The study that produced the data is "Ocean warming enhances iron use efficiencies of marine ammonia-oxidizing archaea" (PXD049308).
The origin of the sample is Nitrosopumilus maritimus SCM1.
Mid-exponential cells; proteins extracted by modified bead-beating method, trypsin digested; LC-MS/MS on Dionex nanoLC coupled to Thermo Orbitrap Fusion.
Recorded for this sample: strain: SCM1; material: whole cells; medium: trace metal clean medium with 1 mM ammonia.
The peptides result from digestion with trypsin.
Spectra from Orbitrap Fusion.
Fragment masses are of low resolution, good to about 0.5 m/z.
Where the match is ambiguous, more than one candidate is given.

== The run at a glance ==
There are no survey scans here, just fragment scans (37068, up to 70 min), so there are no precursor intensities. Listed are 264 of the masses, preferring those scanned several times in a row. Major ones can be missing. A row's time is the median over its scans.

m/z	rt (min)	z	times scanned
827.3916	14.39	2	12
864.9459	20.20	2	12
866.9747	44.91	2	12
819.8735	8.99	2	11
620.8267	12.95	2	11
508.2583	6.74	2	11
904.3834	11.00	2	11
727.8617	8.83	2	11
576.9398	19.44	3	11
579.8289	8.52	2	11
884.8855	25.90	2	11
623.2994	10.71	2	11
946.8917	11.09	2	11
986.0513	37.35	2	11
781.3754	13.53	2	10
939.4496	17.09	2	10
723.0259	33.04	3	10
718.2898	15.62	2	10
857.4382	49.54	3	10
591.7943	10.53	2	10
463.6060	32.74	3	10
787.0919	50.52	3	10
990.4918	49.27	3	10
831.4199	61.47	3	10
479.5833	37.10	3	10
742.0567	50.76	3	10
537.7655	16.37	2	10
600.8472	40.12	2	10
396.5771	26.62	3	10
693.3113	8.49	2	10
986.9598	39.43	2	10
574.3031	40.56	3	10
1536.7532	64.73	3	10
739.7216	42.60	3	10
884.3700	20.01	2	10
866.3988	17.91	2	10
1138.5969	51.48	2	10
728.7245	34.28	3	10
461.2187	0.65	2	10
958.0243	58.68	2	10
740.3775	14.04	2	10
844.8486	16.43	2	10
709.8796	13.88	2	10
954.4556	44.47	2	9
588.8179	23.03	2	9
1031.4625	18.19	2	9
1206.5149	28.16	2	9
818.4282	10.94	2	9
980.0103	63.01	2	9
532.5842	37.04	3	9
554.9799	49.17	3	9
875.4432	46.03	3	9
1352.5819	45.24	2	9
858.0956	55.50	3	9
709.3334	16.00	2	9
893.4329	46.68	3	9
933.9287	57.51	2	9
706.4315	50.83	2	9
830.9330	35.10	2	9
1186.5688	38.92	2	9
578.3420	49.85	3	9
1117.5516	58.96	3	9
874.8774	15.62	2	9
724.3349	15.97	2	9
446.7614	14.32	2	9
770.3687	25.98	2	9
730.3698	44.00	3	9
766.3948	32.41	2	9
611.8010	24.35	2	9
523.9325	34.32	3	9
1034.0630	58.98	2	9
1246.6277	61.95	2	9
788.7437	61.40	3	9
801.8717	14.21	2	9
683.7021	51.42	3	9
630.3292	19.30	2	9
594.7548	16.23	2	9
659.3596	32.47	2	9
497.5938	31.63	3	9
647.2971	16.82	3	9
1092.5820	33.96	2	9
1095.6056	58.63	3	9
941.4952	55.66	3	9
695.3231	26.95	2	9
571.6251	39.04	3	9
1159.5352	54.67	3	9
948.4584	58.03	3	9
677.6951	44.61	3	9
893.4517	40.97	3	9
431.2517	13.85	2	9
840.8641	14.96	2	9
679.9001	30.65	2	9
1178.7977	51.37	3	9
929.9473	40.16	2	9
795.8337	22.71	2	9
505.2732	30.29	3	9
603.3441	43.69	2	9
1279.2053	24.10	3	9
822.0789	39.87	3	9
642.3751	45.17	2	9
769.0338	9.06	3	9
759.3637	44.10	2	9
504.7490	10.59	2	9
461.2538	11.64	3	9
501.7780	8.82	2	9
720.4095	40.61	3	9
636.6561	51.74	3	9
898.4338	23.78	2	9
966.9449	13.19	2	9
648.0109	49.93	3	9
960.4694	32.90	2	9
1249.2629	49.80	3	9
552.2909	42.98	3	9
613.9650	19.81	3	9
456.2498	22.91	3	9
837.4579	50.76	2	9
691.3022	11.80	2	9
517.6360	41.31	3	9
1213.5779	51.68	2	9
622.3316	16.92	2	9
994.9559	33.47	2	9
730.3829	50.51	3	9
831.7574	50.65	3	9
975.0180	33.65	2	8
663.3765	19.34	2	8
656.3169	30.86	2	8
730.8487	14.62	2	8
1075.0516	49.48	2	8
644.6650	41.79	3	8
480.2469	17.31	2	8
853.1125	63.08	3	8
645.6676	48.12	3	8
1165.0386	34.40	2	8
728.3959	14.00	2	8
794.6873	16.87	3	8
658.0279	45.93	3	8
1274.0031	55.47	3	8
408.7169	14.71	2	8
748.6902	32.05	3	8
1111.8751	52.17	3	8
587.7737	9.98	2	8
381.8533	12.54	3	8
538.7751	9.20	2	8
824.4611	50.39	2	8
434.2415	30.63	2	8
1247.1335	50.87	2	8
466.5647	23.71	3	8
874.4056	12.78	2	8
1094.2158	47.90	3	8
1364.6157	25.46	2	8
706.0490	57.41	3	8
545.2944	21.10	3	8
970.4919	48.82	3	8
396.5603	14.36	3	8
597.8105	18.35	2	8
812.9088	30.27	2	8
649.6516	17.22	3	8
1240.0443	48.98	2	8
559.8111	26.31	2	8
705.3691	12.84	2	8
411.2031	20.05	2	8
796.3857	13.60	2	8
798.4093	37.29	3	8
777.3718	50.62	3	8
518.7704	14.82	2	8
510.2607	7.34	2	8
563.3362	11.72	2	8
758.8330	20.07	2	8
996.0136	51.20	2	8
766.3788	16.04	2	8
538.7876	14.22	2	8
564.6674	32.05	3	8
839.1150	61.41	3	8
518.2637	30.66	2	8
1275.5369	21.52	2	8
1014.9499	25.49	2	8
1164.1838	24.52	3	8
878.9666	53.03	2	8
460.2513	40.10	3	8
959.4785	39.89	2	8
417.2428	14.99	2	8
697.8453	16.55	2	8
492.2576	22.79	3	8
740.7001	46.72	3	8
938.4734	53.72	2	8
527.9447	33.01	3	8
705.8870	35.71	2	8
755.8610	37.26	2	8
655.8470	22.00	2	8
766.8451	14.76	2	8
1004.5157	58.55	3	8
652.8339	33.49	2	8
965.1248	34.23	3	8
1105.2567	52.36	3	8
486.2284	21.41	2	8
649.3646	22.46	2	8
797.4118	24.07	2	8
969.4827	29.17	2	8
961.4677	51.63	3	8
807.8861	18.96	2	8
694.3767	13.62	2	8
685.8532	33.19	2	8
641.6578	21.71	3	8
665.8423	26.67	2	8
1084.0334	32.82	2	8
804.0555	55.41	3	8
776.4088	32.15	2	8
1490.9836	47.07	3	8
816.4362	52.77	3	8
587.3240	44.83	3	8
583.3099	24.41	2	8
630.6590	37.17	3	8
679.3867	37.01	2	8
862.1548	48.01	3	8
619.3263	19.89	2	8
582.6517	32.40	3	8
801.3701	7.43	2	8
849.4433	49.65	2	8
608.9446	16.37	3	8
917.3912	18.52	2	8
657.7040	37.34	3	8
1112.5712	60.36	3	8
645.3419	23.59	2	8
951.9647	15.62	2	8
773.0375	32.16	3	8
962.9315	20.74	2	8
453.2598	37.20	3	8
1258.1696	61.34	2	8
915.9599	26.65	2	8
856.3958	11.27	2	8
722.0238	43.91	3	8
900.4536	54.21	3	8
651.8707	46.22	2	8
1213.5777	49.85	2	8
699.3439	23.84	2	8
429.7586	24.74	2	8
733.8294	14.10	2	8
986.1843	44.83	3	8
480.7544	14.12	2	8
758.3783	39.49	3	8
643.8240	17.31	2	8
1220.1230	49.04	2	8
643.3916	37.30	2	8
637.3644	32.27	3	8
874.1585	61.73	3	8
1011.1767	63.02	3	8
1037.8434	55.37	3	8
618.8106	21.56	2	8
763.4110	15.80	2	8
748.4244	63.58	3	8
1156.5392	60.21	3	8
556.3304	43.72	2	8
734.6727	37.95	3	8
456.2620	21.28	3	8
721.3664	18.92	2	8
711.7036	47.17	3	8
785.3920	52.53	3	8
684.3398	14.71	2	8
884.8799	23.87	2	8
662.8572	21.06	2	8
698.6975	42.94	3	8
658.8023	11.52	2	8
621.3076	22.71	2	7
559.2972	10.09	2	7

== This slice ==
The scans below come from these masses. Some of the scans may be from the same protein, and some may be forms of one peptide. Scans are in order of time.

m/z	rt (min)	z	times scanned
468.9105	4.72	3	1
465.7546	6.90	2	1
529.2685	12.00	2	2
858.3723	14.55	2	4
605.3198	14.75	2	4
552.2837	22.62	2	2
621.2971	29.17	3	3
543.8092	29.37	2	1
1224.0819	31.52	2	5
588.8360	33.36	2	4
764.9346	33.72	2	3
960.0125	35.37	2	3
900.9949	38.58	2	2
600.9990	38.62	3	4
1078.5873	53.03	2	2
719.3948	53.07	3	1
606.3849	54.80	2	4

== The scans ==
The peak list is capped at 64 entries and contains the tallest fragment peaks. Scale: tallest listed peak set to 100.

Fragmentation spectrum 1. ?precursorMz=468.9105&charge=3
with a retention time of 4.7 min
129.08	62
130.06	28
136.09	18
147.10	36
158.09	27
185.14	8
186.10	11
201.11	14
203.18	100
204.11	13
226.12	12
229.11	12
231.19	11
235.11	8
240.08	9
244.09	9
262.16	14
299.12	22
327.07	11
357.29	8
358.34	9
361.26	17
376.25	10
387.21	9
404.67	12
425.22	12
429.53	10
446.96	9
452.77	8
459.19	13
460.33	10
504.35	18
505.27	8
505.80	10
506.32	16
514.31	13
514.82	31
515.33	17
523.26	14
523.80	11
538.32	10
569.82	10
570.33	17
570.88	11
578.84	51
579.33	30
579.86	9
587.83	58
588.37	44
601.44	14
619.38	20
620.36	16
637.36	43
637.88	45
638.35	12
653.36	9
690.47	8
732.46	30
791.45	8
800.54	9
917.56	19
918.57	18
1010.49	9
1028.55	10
Potential peptides:
1. MVEQGKIDKNDK, 0.99
Protein: Threonine synthase (Nmar_1549, A9A4Z1)
Annotation:
mz,ion
129.08,y1-H2O
147.10,y1
203.18,a2
231.19,b2
262.16,y2
376.25,y3
504.35,y4
505.27,y4 isotope
506.32,b9-H2O²⁺
515.33,b9²⁺
523.26,y9²⁺
578.84,y10-H2O²⁺
587.83,y10²⁺
619.38,y5
637.36,y11²⁺
732.46,y6
917.56,y8
1028.55,y9-NH3

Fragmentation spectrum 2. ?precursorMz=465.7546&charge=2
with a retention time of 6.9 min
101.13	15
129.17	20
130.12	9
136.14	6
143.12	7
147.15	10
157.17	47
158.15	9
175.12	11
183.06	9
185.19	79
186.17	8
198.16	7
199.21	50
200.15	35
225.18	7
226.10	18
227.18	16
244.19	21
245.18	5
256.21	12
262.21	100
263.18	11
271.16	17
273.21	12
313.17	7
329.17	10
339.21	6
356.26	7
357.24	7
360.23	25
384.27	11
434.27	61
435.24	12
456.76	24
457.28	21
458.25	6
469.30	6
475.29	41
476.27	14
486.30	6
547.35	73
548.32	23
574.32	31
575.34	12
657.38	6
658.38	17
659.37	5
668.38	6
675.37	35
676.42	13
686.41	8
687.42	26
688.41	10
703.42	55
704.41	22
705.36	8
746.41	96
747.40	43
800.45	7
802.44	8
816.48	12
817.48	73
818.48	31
Potential peptides:
1. IAAQIGDSR, 0.99
Protein: Threonine synthase (Nmar_1549, A9A4Z1)
Annotation:
mz,ion
157.17,a2 or y1-H2O
175.12,y1
185.19,b2
244.19,y2-H2O
256.21,b3
262.21,y2
356.26,a4
360.23,y3-NH3
384.27,b4
434.27,y4
435.24,y4 isotope
456.76,prec-H2O²⁺
469.30,a5
547.35,y5
548.32,y5 isotope
657.38,y6-H2O
658.38,y6-NH3
659.37,y6-NH3 isotope
675.37,y6
676.42,y6 isotope
746.41,y7
747.40,y7 isotope
800.45,y8-NH3
817.48,y8
818.48,y8 isotope

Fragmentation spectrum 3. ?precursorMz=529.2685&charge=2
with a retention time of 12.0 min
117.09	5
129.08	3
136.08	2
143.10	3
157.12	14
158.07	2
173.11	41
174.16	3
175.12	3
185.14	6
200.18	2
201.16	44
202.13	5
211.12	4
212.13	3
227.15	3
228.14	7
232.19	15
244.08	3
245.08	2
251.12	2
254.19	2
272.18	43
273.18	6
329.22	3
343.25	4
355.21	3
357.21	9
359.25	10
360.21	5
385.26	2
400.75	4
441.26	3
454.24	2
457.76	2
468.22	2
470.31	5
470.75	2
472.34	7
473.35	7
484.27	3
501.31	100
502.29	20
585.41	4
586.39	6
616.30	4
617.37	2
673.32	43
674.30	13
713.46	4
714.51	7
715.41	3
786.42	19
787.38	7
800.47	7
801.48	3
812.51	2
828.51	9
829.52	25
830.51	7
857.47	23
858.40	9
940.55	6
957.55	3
Potential peptides:
1. SLAIGDPGDGR, 0.99
Protein: Threonine synthase (Nmar_1549, A9A4Z1)
Annotation:
mz,ion
157.12,y1-H2O
173.11,a2
175.12,y1
201.16,b2
232.19,y2
251.12,y5²⁺
254.19,b3-H2O
272.18,b3
329.22,y3-H2O
357.21,a4
385.26,b4
484.27,y5-NH3
501.31,y5
502.29,y5 isotope
616.30,y6
673.32,y7
674.30,y7 isotope
786.42,y8
787.38,y8 isotope
857.47,y9
858.40,y9 isotope

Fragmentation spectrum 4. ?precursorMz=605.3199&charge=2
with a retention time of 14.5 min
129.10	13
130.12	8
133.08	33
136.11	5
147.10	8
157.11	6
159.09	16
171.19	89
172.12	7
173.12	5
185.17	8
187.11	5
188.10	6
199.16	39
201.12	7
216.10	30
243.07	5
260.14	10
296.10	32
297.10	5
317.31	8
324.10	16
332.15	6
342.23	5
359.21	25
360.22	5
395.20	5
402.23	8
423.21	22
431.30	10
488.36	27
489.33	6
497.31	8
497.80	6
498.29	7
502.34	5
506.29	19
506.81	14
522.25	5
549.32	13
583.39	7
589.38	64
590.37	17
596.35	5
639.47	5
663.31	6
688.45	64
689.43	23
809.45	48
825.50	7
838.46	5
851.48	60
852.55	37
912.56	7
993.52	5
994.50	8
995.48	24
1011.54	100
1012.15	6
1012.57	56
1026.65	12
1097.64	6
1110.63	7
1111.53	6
Potential peptides:
1. VVC[+57.0215]YVTGNGLK, 0.99
Protein: Threonine synthase (Nmar_1549, A9A4Z1)
Annotation:
mz,ion
129.10,y1-H2O
136.11,imm(Y)
147.10,y1
171.19,a2
199.16,b2
260.14,y2
317.31,y3
342.23,b3-NH3
359.21,b3
360.22,b3 isotope
431.30,y4
488.36,y5
489.33,y5 isotope
497.31,y9-H2O²⁺
506.29,y9²⁺
522.25,b4
589.38,y6
590.37,y6 isotope
596.35,prec-H2O²⁺
688.45,y7
689.43,y7 isotope
851.48,y8
852.55,y8 isotope
993.52,y9-H2O
994.50,y9-NH3
1011.54,y9
1110.63,y10

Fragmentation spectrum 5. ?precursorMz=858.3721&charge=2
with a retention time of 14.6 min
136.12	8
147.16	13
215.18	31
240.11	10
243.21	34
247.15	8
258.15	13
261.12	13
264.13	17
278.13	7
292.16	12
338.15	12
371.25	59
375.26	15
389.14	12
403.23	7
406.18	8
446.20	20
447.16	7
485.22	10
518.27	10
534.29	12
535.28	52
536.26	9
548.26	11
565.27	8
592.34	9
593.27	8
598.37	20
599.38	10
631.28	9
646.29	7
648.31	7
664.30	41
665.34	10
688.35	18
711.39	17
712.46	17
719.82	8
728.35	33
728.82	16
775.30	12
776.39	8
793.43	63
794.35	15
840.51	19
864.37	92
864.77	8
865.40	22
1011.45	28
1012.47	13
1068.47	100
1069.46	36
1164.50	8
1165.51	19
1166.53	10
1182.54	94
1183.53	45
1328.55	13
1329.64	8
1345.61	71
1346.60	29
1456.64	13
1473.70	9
Potential peptides:
1. LEQYNGFAEEC[+57.0215]NNK, 0.99
Protein: Threonine synthase (Nmar_1549, A9A4Z1)
Annotation:
mz,ion
136.12,imm(Y)
147.16,y1
215.18,a2
243.21,b2
261.12,y2
371.25,b3
375.26,y3
518.27,y4-NH3
534.29,b4
535.28,y4
536.26,y4 isotope
631.28,b5-NH3
646.29,y5-H2O
648.31,b5
664.30,y5
665.34,y5 isotope
688.35,b6-NH3
775.30,y6-H2O
793.43,y6
794.35,y6 isotope
864.37,y7
1011.45,y8
1012.47,y8 isotope
1068.47,y9
1069.46,y9 isotope
1165.51,y10-NH3
1166.53,y10-NH3 isotope
1182.54,y10
1183.53,y10 isotope
1328.55,y11-NH3
1329.64,y11-NH3 isotope
1345.61,y11
1346.60,y11 isotope
1456.64,y12-NH3
1473.70,y12

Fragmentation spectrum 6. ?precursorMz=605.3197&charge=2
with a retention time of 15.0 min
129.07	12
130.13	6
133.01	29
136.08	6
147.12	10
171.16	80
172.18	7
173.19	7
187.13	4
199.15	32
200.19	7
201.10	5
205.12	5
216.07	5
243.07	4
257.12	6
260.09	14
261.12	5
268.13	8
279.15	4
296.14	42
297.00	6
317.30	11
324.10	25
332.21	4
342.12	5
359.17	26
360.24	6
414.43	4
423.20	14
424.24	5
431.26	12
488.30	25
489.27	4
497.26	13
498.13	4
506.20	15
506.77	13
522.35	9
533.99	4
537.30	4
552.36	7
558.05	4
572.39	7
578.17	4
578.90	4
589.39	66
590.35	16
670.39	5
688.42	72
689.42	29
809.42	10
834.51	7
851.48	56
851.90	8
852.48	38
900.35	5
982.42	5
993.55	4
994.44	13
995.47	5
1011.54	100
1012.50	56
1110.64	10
The same precursor as scan 4 and at about the same time. Shared peaks include scan 4's y4, y5, y6, y7, y8, y9, y9²⁺ and y10.
Potential peptides:
1. VVC[+57.0215]YVTGNGLK, 0.99
Protein: Threonine synthase (Nmar_1549, A9A4Z1)
Annotation:
mz,ion
129.07,y1-H2O
136.08,imm(Y)
147.12,y1
171.16,a2
199.15,b2
260.09,y2
317.30,y3
342.12,b3-NH3
359.17,b3
360.24,b3 isotope
431.26,y4
488.30,y5
489.27,y5 isotope
497.26,y9-H2O²⁺
506.20,y9²⁺
522.35,b4
572.39,y6-NH3
589.39,y6
590.35,y6 isotope
670.39,y7-H2O
688.42,y7
689.42,y7 isotope
834.51,y8-NH3
851.48,y8
993.55,y9-H2O
994.44,y9-NH3
995.47,y9-NH3 isotope
1011.54,y9
1012.50,y9 isotope
1110.64,y10

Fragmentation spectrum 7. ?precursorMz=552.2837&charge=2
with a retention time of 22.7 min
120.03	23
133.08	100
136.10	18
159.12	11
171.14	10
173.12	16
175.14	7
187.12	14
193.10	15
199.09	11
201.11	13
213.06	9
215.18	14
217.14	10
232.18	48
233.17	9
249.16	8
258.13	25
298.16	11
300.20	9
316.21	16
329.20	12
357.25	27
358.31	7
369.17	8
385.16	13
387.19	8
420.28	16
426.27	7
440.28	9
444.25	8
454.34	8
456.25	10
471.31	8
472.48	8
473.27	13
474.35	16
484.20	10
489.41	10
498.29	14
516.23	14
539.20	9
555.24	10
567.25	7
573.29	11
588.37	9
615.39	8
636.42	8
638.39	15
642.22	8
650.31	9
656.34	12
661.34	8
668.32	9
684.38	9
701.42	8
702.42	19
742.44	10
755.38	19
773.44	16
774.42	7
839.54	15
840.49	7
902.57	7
Potential peptides:
1. ADISEVSAVVN, 0.99
Protein: Threonine synthase (Nmar_1549, A9A4Z1)
Annotation:
mz,ion
133.08,y1
159.12,a2
187.12,b2
215.18,y2-NH3
232.18,y2
300.20,b3
369.17,b4-H2O
387.19,b4
471.31,y5-H2O
489.41,y5
498.29,b5-H2O
516.23,b5
588.37,y6
615.39,b6
684.38,b7-H2O
702.42,b7
755.38,b8-H2O
773.44,b8
774.42,b8 isotope

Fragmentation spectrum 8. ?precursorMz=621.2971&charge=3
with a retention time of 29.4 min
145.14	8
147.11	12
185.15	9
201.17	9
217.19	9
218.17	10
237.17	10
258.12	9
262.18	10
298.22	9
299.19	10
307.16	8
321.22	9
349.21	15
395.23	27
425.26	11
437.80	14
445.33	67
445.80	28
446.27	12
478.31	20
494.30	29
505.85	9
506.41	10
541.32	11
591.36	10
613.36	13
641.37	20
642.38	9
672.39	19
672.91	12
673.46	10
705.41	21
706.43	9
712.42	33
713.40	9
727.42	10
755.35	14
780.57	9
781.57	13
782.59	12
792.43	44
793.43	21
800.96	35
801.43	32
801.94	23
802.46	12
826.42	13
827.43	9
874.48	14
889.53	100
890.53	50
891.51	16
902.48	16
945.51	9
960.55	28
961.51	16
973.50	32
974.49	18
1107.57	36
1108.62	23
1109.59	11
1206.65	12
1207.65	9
Potential peptides:
1. GGFPC[+57.0215]HVFAPSNIEMAK, 0.99
Protein: Threonine synthase (Nmar_1549, A9A4Z1)
Annotation:
mz,ion
147.11,y1
201.17,y2-NH3
218.17,y2
262.18,b3
349.21,y3
445.33,y8²⁺
478.31,y4
591.36,y5
672.39,y12²⁺
705.41,y6
706.43,y6 isotope
727.42,a7
755.35,b7
792.43,y7
793.43,y7 isotope
800.96,y14²⁺
874.48,y15²⁺
889.53,y8
890.53,y8 isotope
902.48,b8
960.55,y9
961.51,y9 isotope
973.50,b9
974.49,b9 isotope
1107.57,y10
1108.62,y10 isotope
1206.65,y11
1207.65,y11 isotope

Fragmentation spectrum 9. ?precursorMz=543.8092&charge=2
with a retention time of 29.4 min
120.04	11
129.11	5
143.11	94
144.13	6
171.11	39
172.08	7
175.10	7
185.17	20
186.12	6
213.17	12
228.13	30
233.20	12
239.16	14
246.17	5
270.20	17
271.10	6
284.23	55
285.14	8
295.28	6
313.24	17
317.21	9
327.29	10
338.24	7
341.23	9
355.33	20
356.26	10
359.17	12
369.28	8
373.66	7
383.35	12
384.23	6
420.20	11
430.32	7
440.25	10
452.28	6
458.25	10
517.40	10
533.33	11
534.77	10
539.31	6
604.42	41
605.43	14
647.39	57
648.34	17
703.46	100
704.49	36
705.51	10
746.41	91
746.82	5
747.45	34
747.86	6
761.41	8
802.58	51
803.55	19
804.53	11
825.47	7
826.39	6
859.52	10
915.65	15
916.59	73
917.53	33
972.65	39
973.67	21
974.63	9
Potential peptides:
1. GIGIVNINMR, 0.99
Protein: Threonine synthase (Nmar_1549, A9A4Z1)
Annotation:
mz,ion
143.11,a2
171.11,b2
175.10,y1
228.13,b3
313.24,a4
341.23,b4
373.66,y6²⁺
420.20,y3
430.32,y7²⁺
440.25,b5
533.33,y4
534.77,prec-H2O²⁺
647.39,y5
648.34,y5 isotope
746.41,y6
859.52,y7
916.59,y8
917.53,y8 isotope

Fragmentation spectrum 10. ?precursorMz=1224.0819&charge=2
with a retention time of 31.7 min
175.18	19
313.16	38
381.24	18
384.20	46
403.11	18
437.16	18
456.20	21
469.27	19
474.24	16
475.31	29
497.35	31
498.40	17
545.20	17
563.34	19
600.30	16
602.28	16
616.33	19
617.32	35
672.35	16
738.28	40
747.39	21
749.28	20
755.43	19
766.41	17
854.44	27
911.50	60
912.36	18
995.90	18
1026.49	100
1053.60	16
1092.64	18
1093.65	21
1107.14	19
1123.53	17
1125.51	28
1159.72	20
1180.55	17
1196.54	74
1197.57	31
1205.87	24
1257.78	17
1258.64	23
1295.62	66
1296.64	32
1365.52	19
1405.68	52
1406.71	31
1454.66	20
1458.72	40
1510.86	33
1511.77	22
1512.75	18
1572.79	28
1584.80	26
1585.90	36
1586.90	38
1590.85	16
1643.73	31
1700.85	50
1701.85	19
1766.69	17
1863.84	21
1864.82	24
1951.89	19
Potential peptides:
1. IAQALSYGANYVAVDGTYDDANR, 0.99
Protein: Threonine synthase (Nmar_1549, A9A4Z1)
Annotation:
mz,ion
175.18,y1
313.16,b3
384.20,b4
469.27,a5
475.31,y4
497.35,b5
747.39,b7
854.44,y7
911.50,y8
912.36,y8 isotope
1026.49,y9
1125.51,y10
1196.54,y11
1197.57,y11 isotope
1295.62,y12
1296.64,y12 isotope
1458.72,y13
1572.79,y14
1643.73,y15
1700.85,y16
1701.85,y16 isotope
1863.84,y17
1864.82,y17 isotope

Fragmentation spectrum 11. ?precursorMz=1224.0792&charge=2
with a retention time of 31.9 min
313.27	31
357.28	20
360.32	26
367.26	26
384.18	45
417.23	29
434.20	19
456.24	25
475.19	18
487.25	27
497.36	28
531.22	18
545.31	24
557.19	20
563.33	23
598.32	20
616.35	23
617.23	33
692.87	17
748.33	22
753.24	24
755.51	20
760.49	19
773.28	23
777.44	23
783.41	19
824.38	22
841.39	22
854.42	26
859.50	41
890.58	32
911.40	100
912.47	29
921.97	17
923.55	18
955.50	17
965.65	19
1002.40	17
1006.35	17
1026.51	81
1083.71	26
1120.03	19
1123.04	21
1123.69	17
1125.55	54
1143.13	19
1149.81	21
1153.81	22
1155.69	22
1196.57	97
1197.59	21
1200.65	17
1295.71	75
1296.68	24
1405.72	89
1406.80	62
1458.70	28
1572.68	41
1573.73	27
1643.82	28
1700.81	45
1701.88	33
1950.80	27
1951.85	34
Same precursor as scan 10 and at about the same time. Recurring here: scan 10's y9, y10, y11, y12, y13, y14, y15 and y16.
Potential peptides:
1. IAQALSYGANYVAVDGTYDDANR, 0.99
Protein: Threonine synthase (Nmar_1549, A9A4Z1)
Annotation:
mz,ion
313.27,b3
360.32,y3
367.26,b4-NH3
384.18,b4
475.19,y4
497.36,b5
753.24,y6
854.42,y7
911.40,y8
912.47,y8 isotope
923.55,y17-H2O²⁺
1026.51,y9
1123.04,y21-H2O²⁺
1125.55,y10
1196.57,y11
1197.59,y11 isotope
1295.71,y12
1296.68,y12 isotope
1458.70,y13
1572.68,y14
1573.73,y14 isotope
1643.82,y15
1700.81,y16
1701.88,y16 isotope
1950.80,y18
1951.85,y18 isotope

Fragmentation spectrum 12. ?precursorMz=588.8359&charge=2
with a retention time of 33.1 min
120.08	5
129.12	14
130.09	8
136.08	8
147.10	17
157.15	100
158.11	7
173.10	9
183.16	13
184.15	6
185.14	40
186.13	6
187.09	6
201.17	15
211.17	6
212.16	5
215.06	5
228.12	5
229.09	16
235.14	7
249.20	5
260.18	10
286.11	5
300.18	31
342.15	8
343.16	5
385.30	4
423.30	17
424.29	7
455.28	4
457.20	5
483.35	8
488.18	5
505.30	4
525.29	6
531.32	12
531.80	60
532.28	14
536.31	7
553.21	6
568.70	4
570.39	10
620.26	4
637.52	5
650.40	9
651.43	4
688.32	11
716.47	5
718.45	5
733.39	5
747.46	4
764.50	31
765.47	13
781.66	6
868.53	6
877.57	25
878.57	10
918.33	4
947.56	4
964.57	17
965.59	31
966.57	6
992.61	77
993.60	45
Potential peptides:
1. ALDLNNLYIK, 0.99
Protein: Threonine synthase (Nmar_1549, A9A4Z1)
Annotation:
mz,ion
129.12,y1-H2O
136.08,imm(Y)
147.10,y1
157.15,a2
185.14,b2
260.18,y2
300.18,b3
385.30,a4
423.30,y3
536.31,y4
650.40,y5
651.43,y5 isotope
747.46,y6-NH3
764.50,y6
765.47,y6 isotope
877.57,y7
878.57,y7 isotope
992.61,y8
993.60,y8 isotope

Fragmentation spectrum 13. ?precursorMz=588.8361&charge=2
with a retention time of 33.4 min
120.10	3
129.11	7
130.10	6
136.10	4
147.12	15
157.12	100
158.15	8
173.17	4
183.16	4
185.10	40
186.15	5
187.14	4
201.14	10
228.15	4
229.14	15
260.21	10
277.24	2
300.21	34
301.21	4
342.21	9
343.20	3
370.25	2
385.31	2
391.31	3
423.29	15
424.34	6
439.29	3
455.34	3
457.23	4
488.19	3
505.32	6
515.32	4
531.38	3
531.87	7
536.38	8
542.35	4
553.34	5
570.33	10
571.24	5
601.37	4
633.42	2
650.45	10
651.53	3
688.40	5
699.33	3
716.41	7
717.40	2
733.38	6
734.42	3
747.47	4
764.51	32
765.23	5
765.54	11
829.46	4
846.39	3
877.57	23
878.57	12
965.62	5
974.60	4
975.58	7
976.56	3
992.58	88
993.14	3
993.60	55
The same precursor as scan 12 and at about the same time. Recurring here: that scan's y1, y2, y3, y4, y5, y6, y7 and y8.
Potential peptides:
1. ALDLNNLYIK, 0.99
Protein: Threonine synthase (Nmar_1549, A9A4Z1)
Annotation:
mz,ion
129.11,y1-H2O
136.10,imm(Y)
147.12,y1
157.12,a2
185.10,b2
260.21,y2
300.21,b3
385.31,a4
423.29,y3
424.34,y3 isotope
439.29,y7²⁺
536.38,y4
553.34,y9²⁺
633.42,y5-NH3
650.45,y5
651.53,y5 isotope
747.47,y6-NH3
764.51,y6
877.57,y7
878.57,y7 isotope
974.60,y8-H2O
975.58,y8-NH3
976.56,y8-NH3 isotope
992.58,y8

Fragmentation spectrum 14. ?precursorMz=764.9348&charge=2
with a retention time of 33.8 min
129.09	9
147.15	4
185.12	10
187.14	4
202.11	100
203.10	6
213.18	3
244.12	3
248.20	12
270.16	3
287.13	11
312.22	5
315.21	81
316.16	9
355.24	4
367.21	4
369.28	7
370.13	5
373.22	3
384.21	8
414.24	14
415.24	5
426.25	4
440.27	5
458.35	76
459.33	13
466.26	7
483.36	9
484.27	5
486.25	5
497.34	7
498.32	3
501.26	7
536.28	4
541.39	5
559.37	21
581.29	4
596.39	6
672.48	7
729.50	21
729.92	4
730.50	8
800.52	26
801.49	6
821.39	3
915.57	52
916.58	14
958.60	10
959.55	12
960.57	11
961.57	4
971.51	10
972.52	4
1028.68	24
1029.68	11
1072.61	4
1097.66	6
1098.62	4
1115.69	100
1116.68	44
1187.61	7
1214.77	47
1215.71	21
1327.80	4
Potential peptides:
1. SNIVSIDAGLTPLTK, 0.99
Protein: Threonine synthase (Nmar_1549, A9A4Z1)
Annotation:
mz,ion
129.09,y1-H2O
147.15,y1
185.12,b2-NH3
202.11,b2
248.20,y2
287.13,a3
315.21,b3
414.24,b4
415.24,b4 isotope
440.27,y4-H2O
458.35,y4
459.33,y4 isotope
483.36,b5-H2O
501.26,b5
541.39,y5-H2O
559.37,y5
596.39,b6-H2O
672.48,y6
729.50,y7
800.52,y8
801.49,y8 isotope
915.57,y9
916.58,y9 isotope
1028.68,y10
1029.68,y10 isotope
1097.66,y11-H2O
1115.69,y11
1116.68,y11 isotope
1214.77,y12
1215.71,y12 isotope
1327.80,y13

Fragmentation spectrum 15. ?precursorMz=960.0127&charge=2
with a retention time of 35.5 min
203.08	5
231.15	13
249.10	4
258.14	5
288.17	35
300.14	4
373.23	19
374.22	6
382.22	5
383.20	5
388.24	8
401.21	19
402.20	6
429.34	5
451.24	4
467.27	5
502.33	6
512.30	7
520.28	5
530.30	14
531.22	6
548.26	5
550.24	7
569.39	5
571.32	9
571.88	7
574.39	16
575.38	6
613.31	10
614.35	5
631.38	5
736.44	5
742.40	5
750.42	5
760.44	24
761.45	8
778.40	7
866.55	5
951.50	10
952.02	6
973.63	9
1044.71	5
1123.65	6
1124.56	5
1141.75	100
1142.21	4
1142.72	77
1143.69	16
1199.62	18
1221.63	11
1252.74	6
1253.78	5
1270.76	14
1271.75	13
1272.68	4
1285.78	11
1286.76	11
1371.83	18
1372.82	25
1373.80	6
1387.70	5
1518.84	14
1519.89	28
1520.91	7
Potential peptides:
1. TEGIFTEPAGGVSVSVLQK, 0.99
Protein: Threonine synthase (Nmar_1549, A9A4Z1)
Annotation:
mz,ion
203.08,a2
231.15,b2
258.14,y2-NH3
288.17,b3
373.23,a4
383.20,b4-H2O
388.24,y3
401.21,b4
402.20,b4 isotope
520.28,a5
530.30,b5-H2O
531.22,b5-H2O isotope
548.26,b5
571.32,y12²⁺
574.39,y5
575.38,y5 isotope
631.38,b6-H2O
742.40,y7-H2O
750.42,a7
760.44,b7-H2O or y7
778.40,b7
973.63,y10
1044.71,y11
1123.65,y12-H2O
1124.56,y12-H2O isotope
1141.75,y12
1252.74,y13-H2O
1270.76,y13
1271.75,y13 isotope
1371.83,y14
1518.84,y15

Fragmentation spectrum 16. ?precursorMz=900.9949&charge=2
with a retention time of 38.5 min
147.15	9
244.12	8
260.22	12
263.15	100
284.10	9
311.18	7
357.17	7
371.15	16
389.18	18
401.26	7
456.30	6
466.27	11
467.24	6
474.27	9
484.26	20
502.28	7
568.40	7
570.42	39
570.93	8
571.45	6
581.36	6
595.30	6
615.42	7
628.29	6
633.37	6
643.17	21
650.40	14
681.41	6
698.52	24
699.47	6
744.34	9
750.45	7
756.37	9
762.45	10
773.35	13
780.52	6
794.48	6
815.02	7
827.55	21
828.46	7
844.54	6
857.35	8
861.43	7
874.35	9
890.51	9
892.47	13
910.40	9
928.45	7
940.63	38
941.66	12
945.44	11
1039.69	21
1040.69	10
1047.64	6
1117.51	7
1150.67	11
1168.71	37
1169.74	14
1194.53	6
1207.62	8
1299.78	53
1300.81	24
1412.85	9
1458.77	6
Potential peptides:
1. ATESIMEVLEKPNVLK, 0.99
Protein: Threonine synthase (Nmar_1549, A9A4Z1)
Annotation:
mz,ion
147.15,y1
260.22,y2
284.10,b3-H2O
371.15,b4-H2O
389.18,b4
456.30,y4-NH3
474.27,a5
484.26,b5-H2O
502.28,b5
570.42,y5
615.42,b6-H2O
633.37,b6
650.40,y11²⁺
681.41,y6-NH3
698.52,y6
699.47,y6 isotope
744.34,b7-H2O
750.45,y13²⁺
762.45,b7
815.02,y14²⁺
827.55,y7
828.46,y7 isotope
861.43,b8
940.63,y8
941.66,y8 isotope
1039.69,y9
1040.69,y9 isotope
1150.67,y10-H2O
1168.71,y10
1169.74,y10 isotope
1299.78,y11
1300.81,y11 isotope
1412.85,y12

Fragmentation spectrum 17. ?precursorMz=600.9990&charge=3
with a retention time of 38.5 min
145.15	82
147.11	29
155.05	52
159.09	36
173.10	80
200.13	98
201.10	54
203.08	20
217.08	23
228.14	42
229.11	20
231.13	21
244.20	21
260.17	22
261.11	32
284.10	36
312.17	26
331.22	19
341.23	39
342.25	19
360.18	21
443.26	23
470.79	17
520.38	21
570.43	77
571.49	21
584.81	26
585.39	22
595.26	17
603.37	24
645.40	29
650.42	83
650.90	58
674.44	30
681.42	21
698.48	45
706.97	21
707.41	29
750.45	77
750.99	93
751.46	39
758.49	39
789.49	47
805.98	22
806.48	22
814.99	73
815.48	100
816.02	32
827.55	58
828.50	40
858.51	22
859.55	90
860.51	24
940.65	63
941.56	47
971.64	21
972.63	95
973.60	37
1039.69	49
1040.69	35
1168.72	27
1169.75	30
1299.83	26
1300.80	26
Same neutral mass as scan 16, at another charge and at about the same time. Shared peaks include scan 16's y7, y8, y9, y10, y11, y11²⁺, y13²⁺ and y14²⁺.
Potential peptides:
1. ATESIMEVLEKPNVLK, 0.99
Protein: Threonine synthase (Nmar_1549, A9A4Z1)
Annotation:
mz,ion
145.15,a2
147.11,y1
173.10,b2
260.17,y2
470.79,y8²⁺
520.38,y9²⁺
570.43,y5
571.49,y5 isotope
584.81,y10²⁺
595.26,prec-H2O³⁺
650.42,y11²⁺
681.42,y6-NH3
698.48,y6
707.41,y12²⁺
750.45,y13²⁺
805.98,y14-H2O²⁺
814.99,y14²⁺
827.55,y7
940.65,y8
941.56,y8 isotope
1039.69,y9
1040.69,y9 isotope
1168.72,y10
1299.83,y11
1300.80,y11 isotope

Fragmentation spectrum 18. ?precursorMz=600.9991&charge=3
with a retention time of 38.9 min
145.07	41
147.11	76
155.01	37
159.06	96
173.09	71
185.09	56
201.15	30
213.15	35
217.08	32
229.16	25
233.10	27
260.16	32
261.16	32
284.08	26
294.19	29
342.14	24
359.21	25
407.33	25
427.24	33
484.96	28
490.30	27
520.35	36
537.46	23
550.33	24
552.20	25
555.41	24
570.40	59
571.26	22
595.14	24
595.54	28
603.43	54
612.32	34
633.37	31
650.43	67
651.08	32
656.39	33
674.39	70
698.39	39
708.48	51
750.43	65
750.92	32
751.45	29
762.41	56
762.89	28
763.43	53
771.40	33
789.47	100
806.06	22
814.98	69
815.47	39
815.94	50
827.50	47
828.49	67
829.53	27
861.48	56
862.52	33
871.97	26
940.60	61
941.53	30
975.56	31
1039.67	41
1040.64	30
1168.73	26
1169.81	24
The same neutral mass as scan 16, in a different charge state and at about the same time. Recurring here: scan 16's y6, y7, y8, y9, y10, y11²⁺, y13²⁺ and y14²⁺.
Potential peptides:
1. ATESIMEVLEKPNVLK, 0.99
Protein: Threonine synthase (Nmar_1549, A9A4Z1)
Annotation:
mz,ion
145.07,a2
147.11,y1
173.09,b2
260.16,y2
284.08,b3-H2O
359.21,y3
520.35,y9²⁺
552.20,b10²⁺
570.40,y5
571.26,y5 isotope
595.14,prec-H2O³⁺
633.37,b6
650.43,y11²⁺
698.39,y6
750.43,y13²⁺
762.41,b7
762.89,b14-NH3²⁺ or b14-H2O²⁺
771.40,b14²⁺
806.06,y14-H2O²⁺
814.98,y14²⁺
827.50,y7
861.48,b8
862.52,b8 isotope
940.60,y8
941.53,y8 isotope
1039.67,y9
1040.64,y9 isotope
1168.73,y10
1169.81,y10 isotope

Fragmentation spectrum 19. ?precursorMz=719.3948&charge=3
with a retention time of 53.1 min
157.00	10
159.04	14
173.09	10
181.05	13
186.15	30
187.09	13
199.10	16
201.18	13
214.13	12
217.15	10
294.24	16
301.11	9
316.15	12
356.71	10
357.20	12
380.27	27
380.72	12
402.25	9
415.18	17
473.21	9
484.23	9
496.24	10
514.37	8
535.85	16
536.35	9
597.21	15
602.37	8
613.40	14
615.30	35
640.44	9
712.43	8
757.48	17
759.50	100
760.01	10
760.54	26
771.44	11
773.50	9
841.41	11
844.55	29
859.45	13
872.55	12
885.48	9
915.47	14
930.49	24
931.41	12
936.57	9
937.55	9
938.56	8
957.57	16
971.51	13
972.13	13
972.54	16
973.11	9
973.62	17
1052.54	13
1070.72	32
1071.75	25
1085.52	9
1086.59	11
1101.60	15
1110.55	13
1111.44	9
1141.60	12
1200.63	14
Potential peptides:
1. GVPSDDSLPFAPTIPGVLFVK, 0.90
Protein: Ammonium transporter (Nmar_0588, A9A355)
Annotation:
mz,ion
157.00,b2
380.27,y7²⁺
535.85,y10²⁺
759.50,y7
771.44,b8
872.55,y8
973.62,y9
1070.72,y10
1071.75,y10 isotope
1086.59,b11
1141.60,y11

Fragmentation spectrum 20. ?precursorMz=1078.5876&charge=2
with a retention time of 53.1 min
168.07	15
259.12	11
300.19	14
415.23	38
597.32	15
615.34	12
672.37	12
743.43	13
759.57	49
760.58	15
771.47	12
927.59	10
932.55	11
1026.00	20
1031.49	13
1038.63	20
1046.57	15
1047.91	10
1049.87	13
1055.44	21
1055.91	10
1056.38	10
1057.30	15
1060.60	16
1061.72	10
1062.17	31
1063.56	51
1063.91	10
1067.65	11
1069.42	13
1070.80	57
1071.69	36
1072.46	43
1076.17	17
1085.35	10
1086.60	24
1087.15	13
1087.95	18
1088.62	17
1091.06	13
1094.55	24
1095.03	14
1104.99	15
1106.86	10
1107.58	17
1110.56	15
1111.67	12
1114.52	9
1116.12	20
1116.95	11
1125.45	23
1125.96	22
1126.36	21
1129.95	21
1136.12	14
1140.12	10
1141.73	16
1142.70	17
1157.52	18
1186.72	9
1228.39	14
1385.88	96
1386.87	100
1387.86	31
Same neutral mass as scan 19, at another charge and at about the same time. Recurring here: that scan's b8, b11, y7, y10 and y11.
Potential peptides:
1. GVPSDDSLPFAPTIPGVLFVK, 0.90
Protein: Ammonium transporter (Nmar_0588, A9A355)
Annotation:
mz,ion
743.43,a8
759.57,y7
760.58,y7 isotope
771.47,b8
1070.80,y10
1071.69,y10 isotope
1086.60,b11
1141.73,y11
1385.88,y13
1386.87,y13 isotope

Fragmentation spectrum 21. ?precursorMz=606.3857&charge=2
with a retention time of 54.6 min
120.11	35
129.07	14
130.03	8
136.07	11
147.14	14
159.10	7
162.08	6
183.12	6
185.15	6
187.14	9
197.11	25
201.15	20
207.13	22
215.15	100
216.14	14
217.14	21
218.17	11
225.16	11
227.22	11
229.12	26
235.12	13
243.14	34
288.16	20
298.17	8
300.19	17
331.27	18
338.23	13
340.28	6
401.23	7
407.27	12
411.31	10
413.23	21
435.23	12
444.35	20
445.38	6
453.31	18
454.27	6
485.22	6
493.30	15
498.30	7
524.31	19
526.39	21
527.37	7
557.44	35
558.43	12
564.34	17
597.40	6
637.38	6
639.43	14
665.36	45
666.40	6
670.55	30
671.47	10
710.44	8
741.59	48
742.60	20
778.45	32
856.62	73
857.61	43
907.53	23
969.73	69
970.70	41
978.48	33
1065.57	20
Potential peptides:
1. EILDAILLLAK, 0.99
Protein: Threonine synthase (Nmar_1549, A9A4Z1)
Annotation:
mz,ion
129.07,y1-H2O
147.14,y1
201.15,y2-NH3
215.15,a2
218.17,y2
225.16,b2-H2O
243.14,b2
331.27,y3
338.23,b3-H2O
444.35,y4
445.38,y4 isotope
453.31,b4-H2O
485.22,y9²⁺
524.31,b5-H2O
557.44,y5
558.43,y5 isotope
597.40,prec-H2O²⁺
637.38,b6-H2O
670.55,y6
671.47,y6 isotope
741.59,y7
742.60,y7 isotope
856.62,y8
857.61,y8 isotope
969.73,y9
970.70,y9 isotope
1065.57,b10

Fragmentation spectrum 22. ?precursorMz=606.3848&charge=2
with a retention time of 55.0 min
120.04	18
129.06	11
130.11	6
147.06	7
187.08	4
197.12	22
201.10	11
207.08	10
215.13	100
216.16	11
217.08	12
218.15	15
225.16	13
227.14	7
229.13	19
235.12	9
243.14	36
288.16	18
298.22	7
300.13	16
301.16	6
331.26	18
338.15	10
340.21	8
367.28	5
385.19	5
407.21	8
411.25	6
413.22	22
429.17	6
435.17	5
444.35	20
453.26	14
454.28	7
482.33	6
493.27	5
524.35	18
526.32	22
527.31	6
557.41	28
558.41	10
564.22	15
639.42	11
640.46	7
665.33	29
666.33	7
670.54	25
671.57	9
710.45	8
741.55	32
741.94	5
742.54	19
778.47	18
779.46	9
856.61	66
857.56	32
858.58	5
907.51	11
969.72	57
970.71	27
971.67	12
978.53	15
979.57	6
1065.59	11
Same precursor as scan 21 and at about the same time. The peaks in common include that scan's y2, y3, y4, y5, y6, y7, y8 and y9.
Potential peptides:
1. EILDAILLLAK, 0.99
Protein: Threonine synthase (Nmar_1549, A9A4Z1)
Annotation:
mz,ion
129.06,y1-H2O
147.06,y1
201.10,y2-NH3
215.13,a2
218.15,y2
225.16,b2-H2O
243.14,b2
331.26,y3
338.15,b3-H2O
444.35,y4
453.26,b4-H2O
524.35,b5-H2O
557.41,y5
558.41,y5 isotope
670.54,y6
671.57,y6 isotope
741.55,y7
856.61,y8
857.56,y8 isotope
969.72,y9
970.71,y9 isotope
1065.59,b10

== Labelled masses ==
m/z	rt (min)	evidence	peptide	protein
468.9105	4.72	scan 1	MVEQGKIDKNDK	Threonine synthase (A9A4Z1)
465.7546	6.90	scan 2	IAAQIGDSR	Threonine synthase (A9A4Z1)
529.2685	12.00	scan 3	SLAIGDPGDGR	Threonine synthase (A9A4Z1)
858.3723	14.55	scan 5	LEQYNGFAEEC[+57.0215]NNK	Threonine synthase (A9A4Z1)
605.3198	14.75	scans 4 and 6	VVC[+57.0215]YVTGNGLK	Threonine synthase (A9A4Z1)
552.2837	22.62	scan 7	ADISEVSAVVN	Threonine synthase (A9A4Z1)
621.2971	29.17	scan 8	GGFPC[+57.0215]HVFAPSNIEMAK	Threonine synthase (A9A4Z1)
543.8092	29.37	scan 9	GIGIVNINMR	Threonine synthase (A9A4Z1)
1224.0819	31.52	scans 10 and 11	IAQALSYGANYVAVDGTYDDANR	Threonine synthase (A9A4Z1)
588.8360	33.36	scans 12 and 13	ALDLNNLYIK	Threonine synthase (A9A4Z1)
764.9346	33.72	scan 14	SNIVSIDAGLTPLTK	Threonine synthase (A9A4Z1)
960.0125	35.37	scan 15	TEGIFTEPAGGVSVSVLQK	Threonine synthase (A9A4Z1)
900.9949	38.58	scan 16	ATESIMEVLEKPNVLK	Threonine synthase (A9A4Z1)
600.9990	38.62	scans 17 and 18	ATESIMEVLEKPNVLK	Threonine synthase (A9A4Z1)
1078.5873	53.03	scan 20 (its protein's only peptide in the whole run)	GVPSDDSLPFAPTIPGVLFVK	Ammonium transporter (A9A355) (rests on one peptide)
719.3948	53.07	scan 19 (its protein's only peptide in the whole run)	GVPSDDSLPFAPTIPGVLFVK	Ammonium transporter (A9A355) (rests on one peptide)
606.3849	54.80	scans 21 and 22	EILDAILLLAK	Threonine synthase (A9A4Z1)

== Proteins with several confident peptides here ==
- Scans 1, 2, 3, 4, 5, 6, 7, 8, 9, 10, 11, 12, 13, 14, 15, 16, 17, 18, 21 and 22: 14 peptides of Threonine synthase (Nmar_1549, A9A4Z1). These scans cover residues 64-78, 85-94, 143-201, 295-305 and 311-404 of its 404 residues.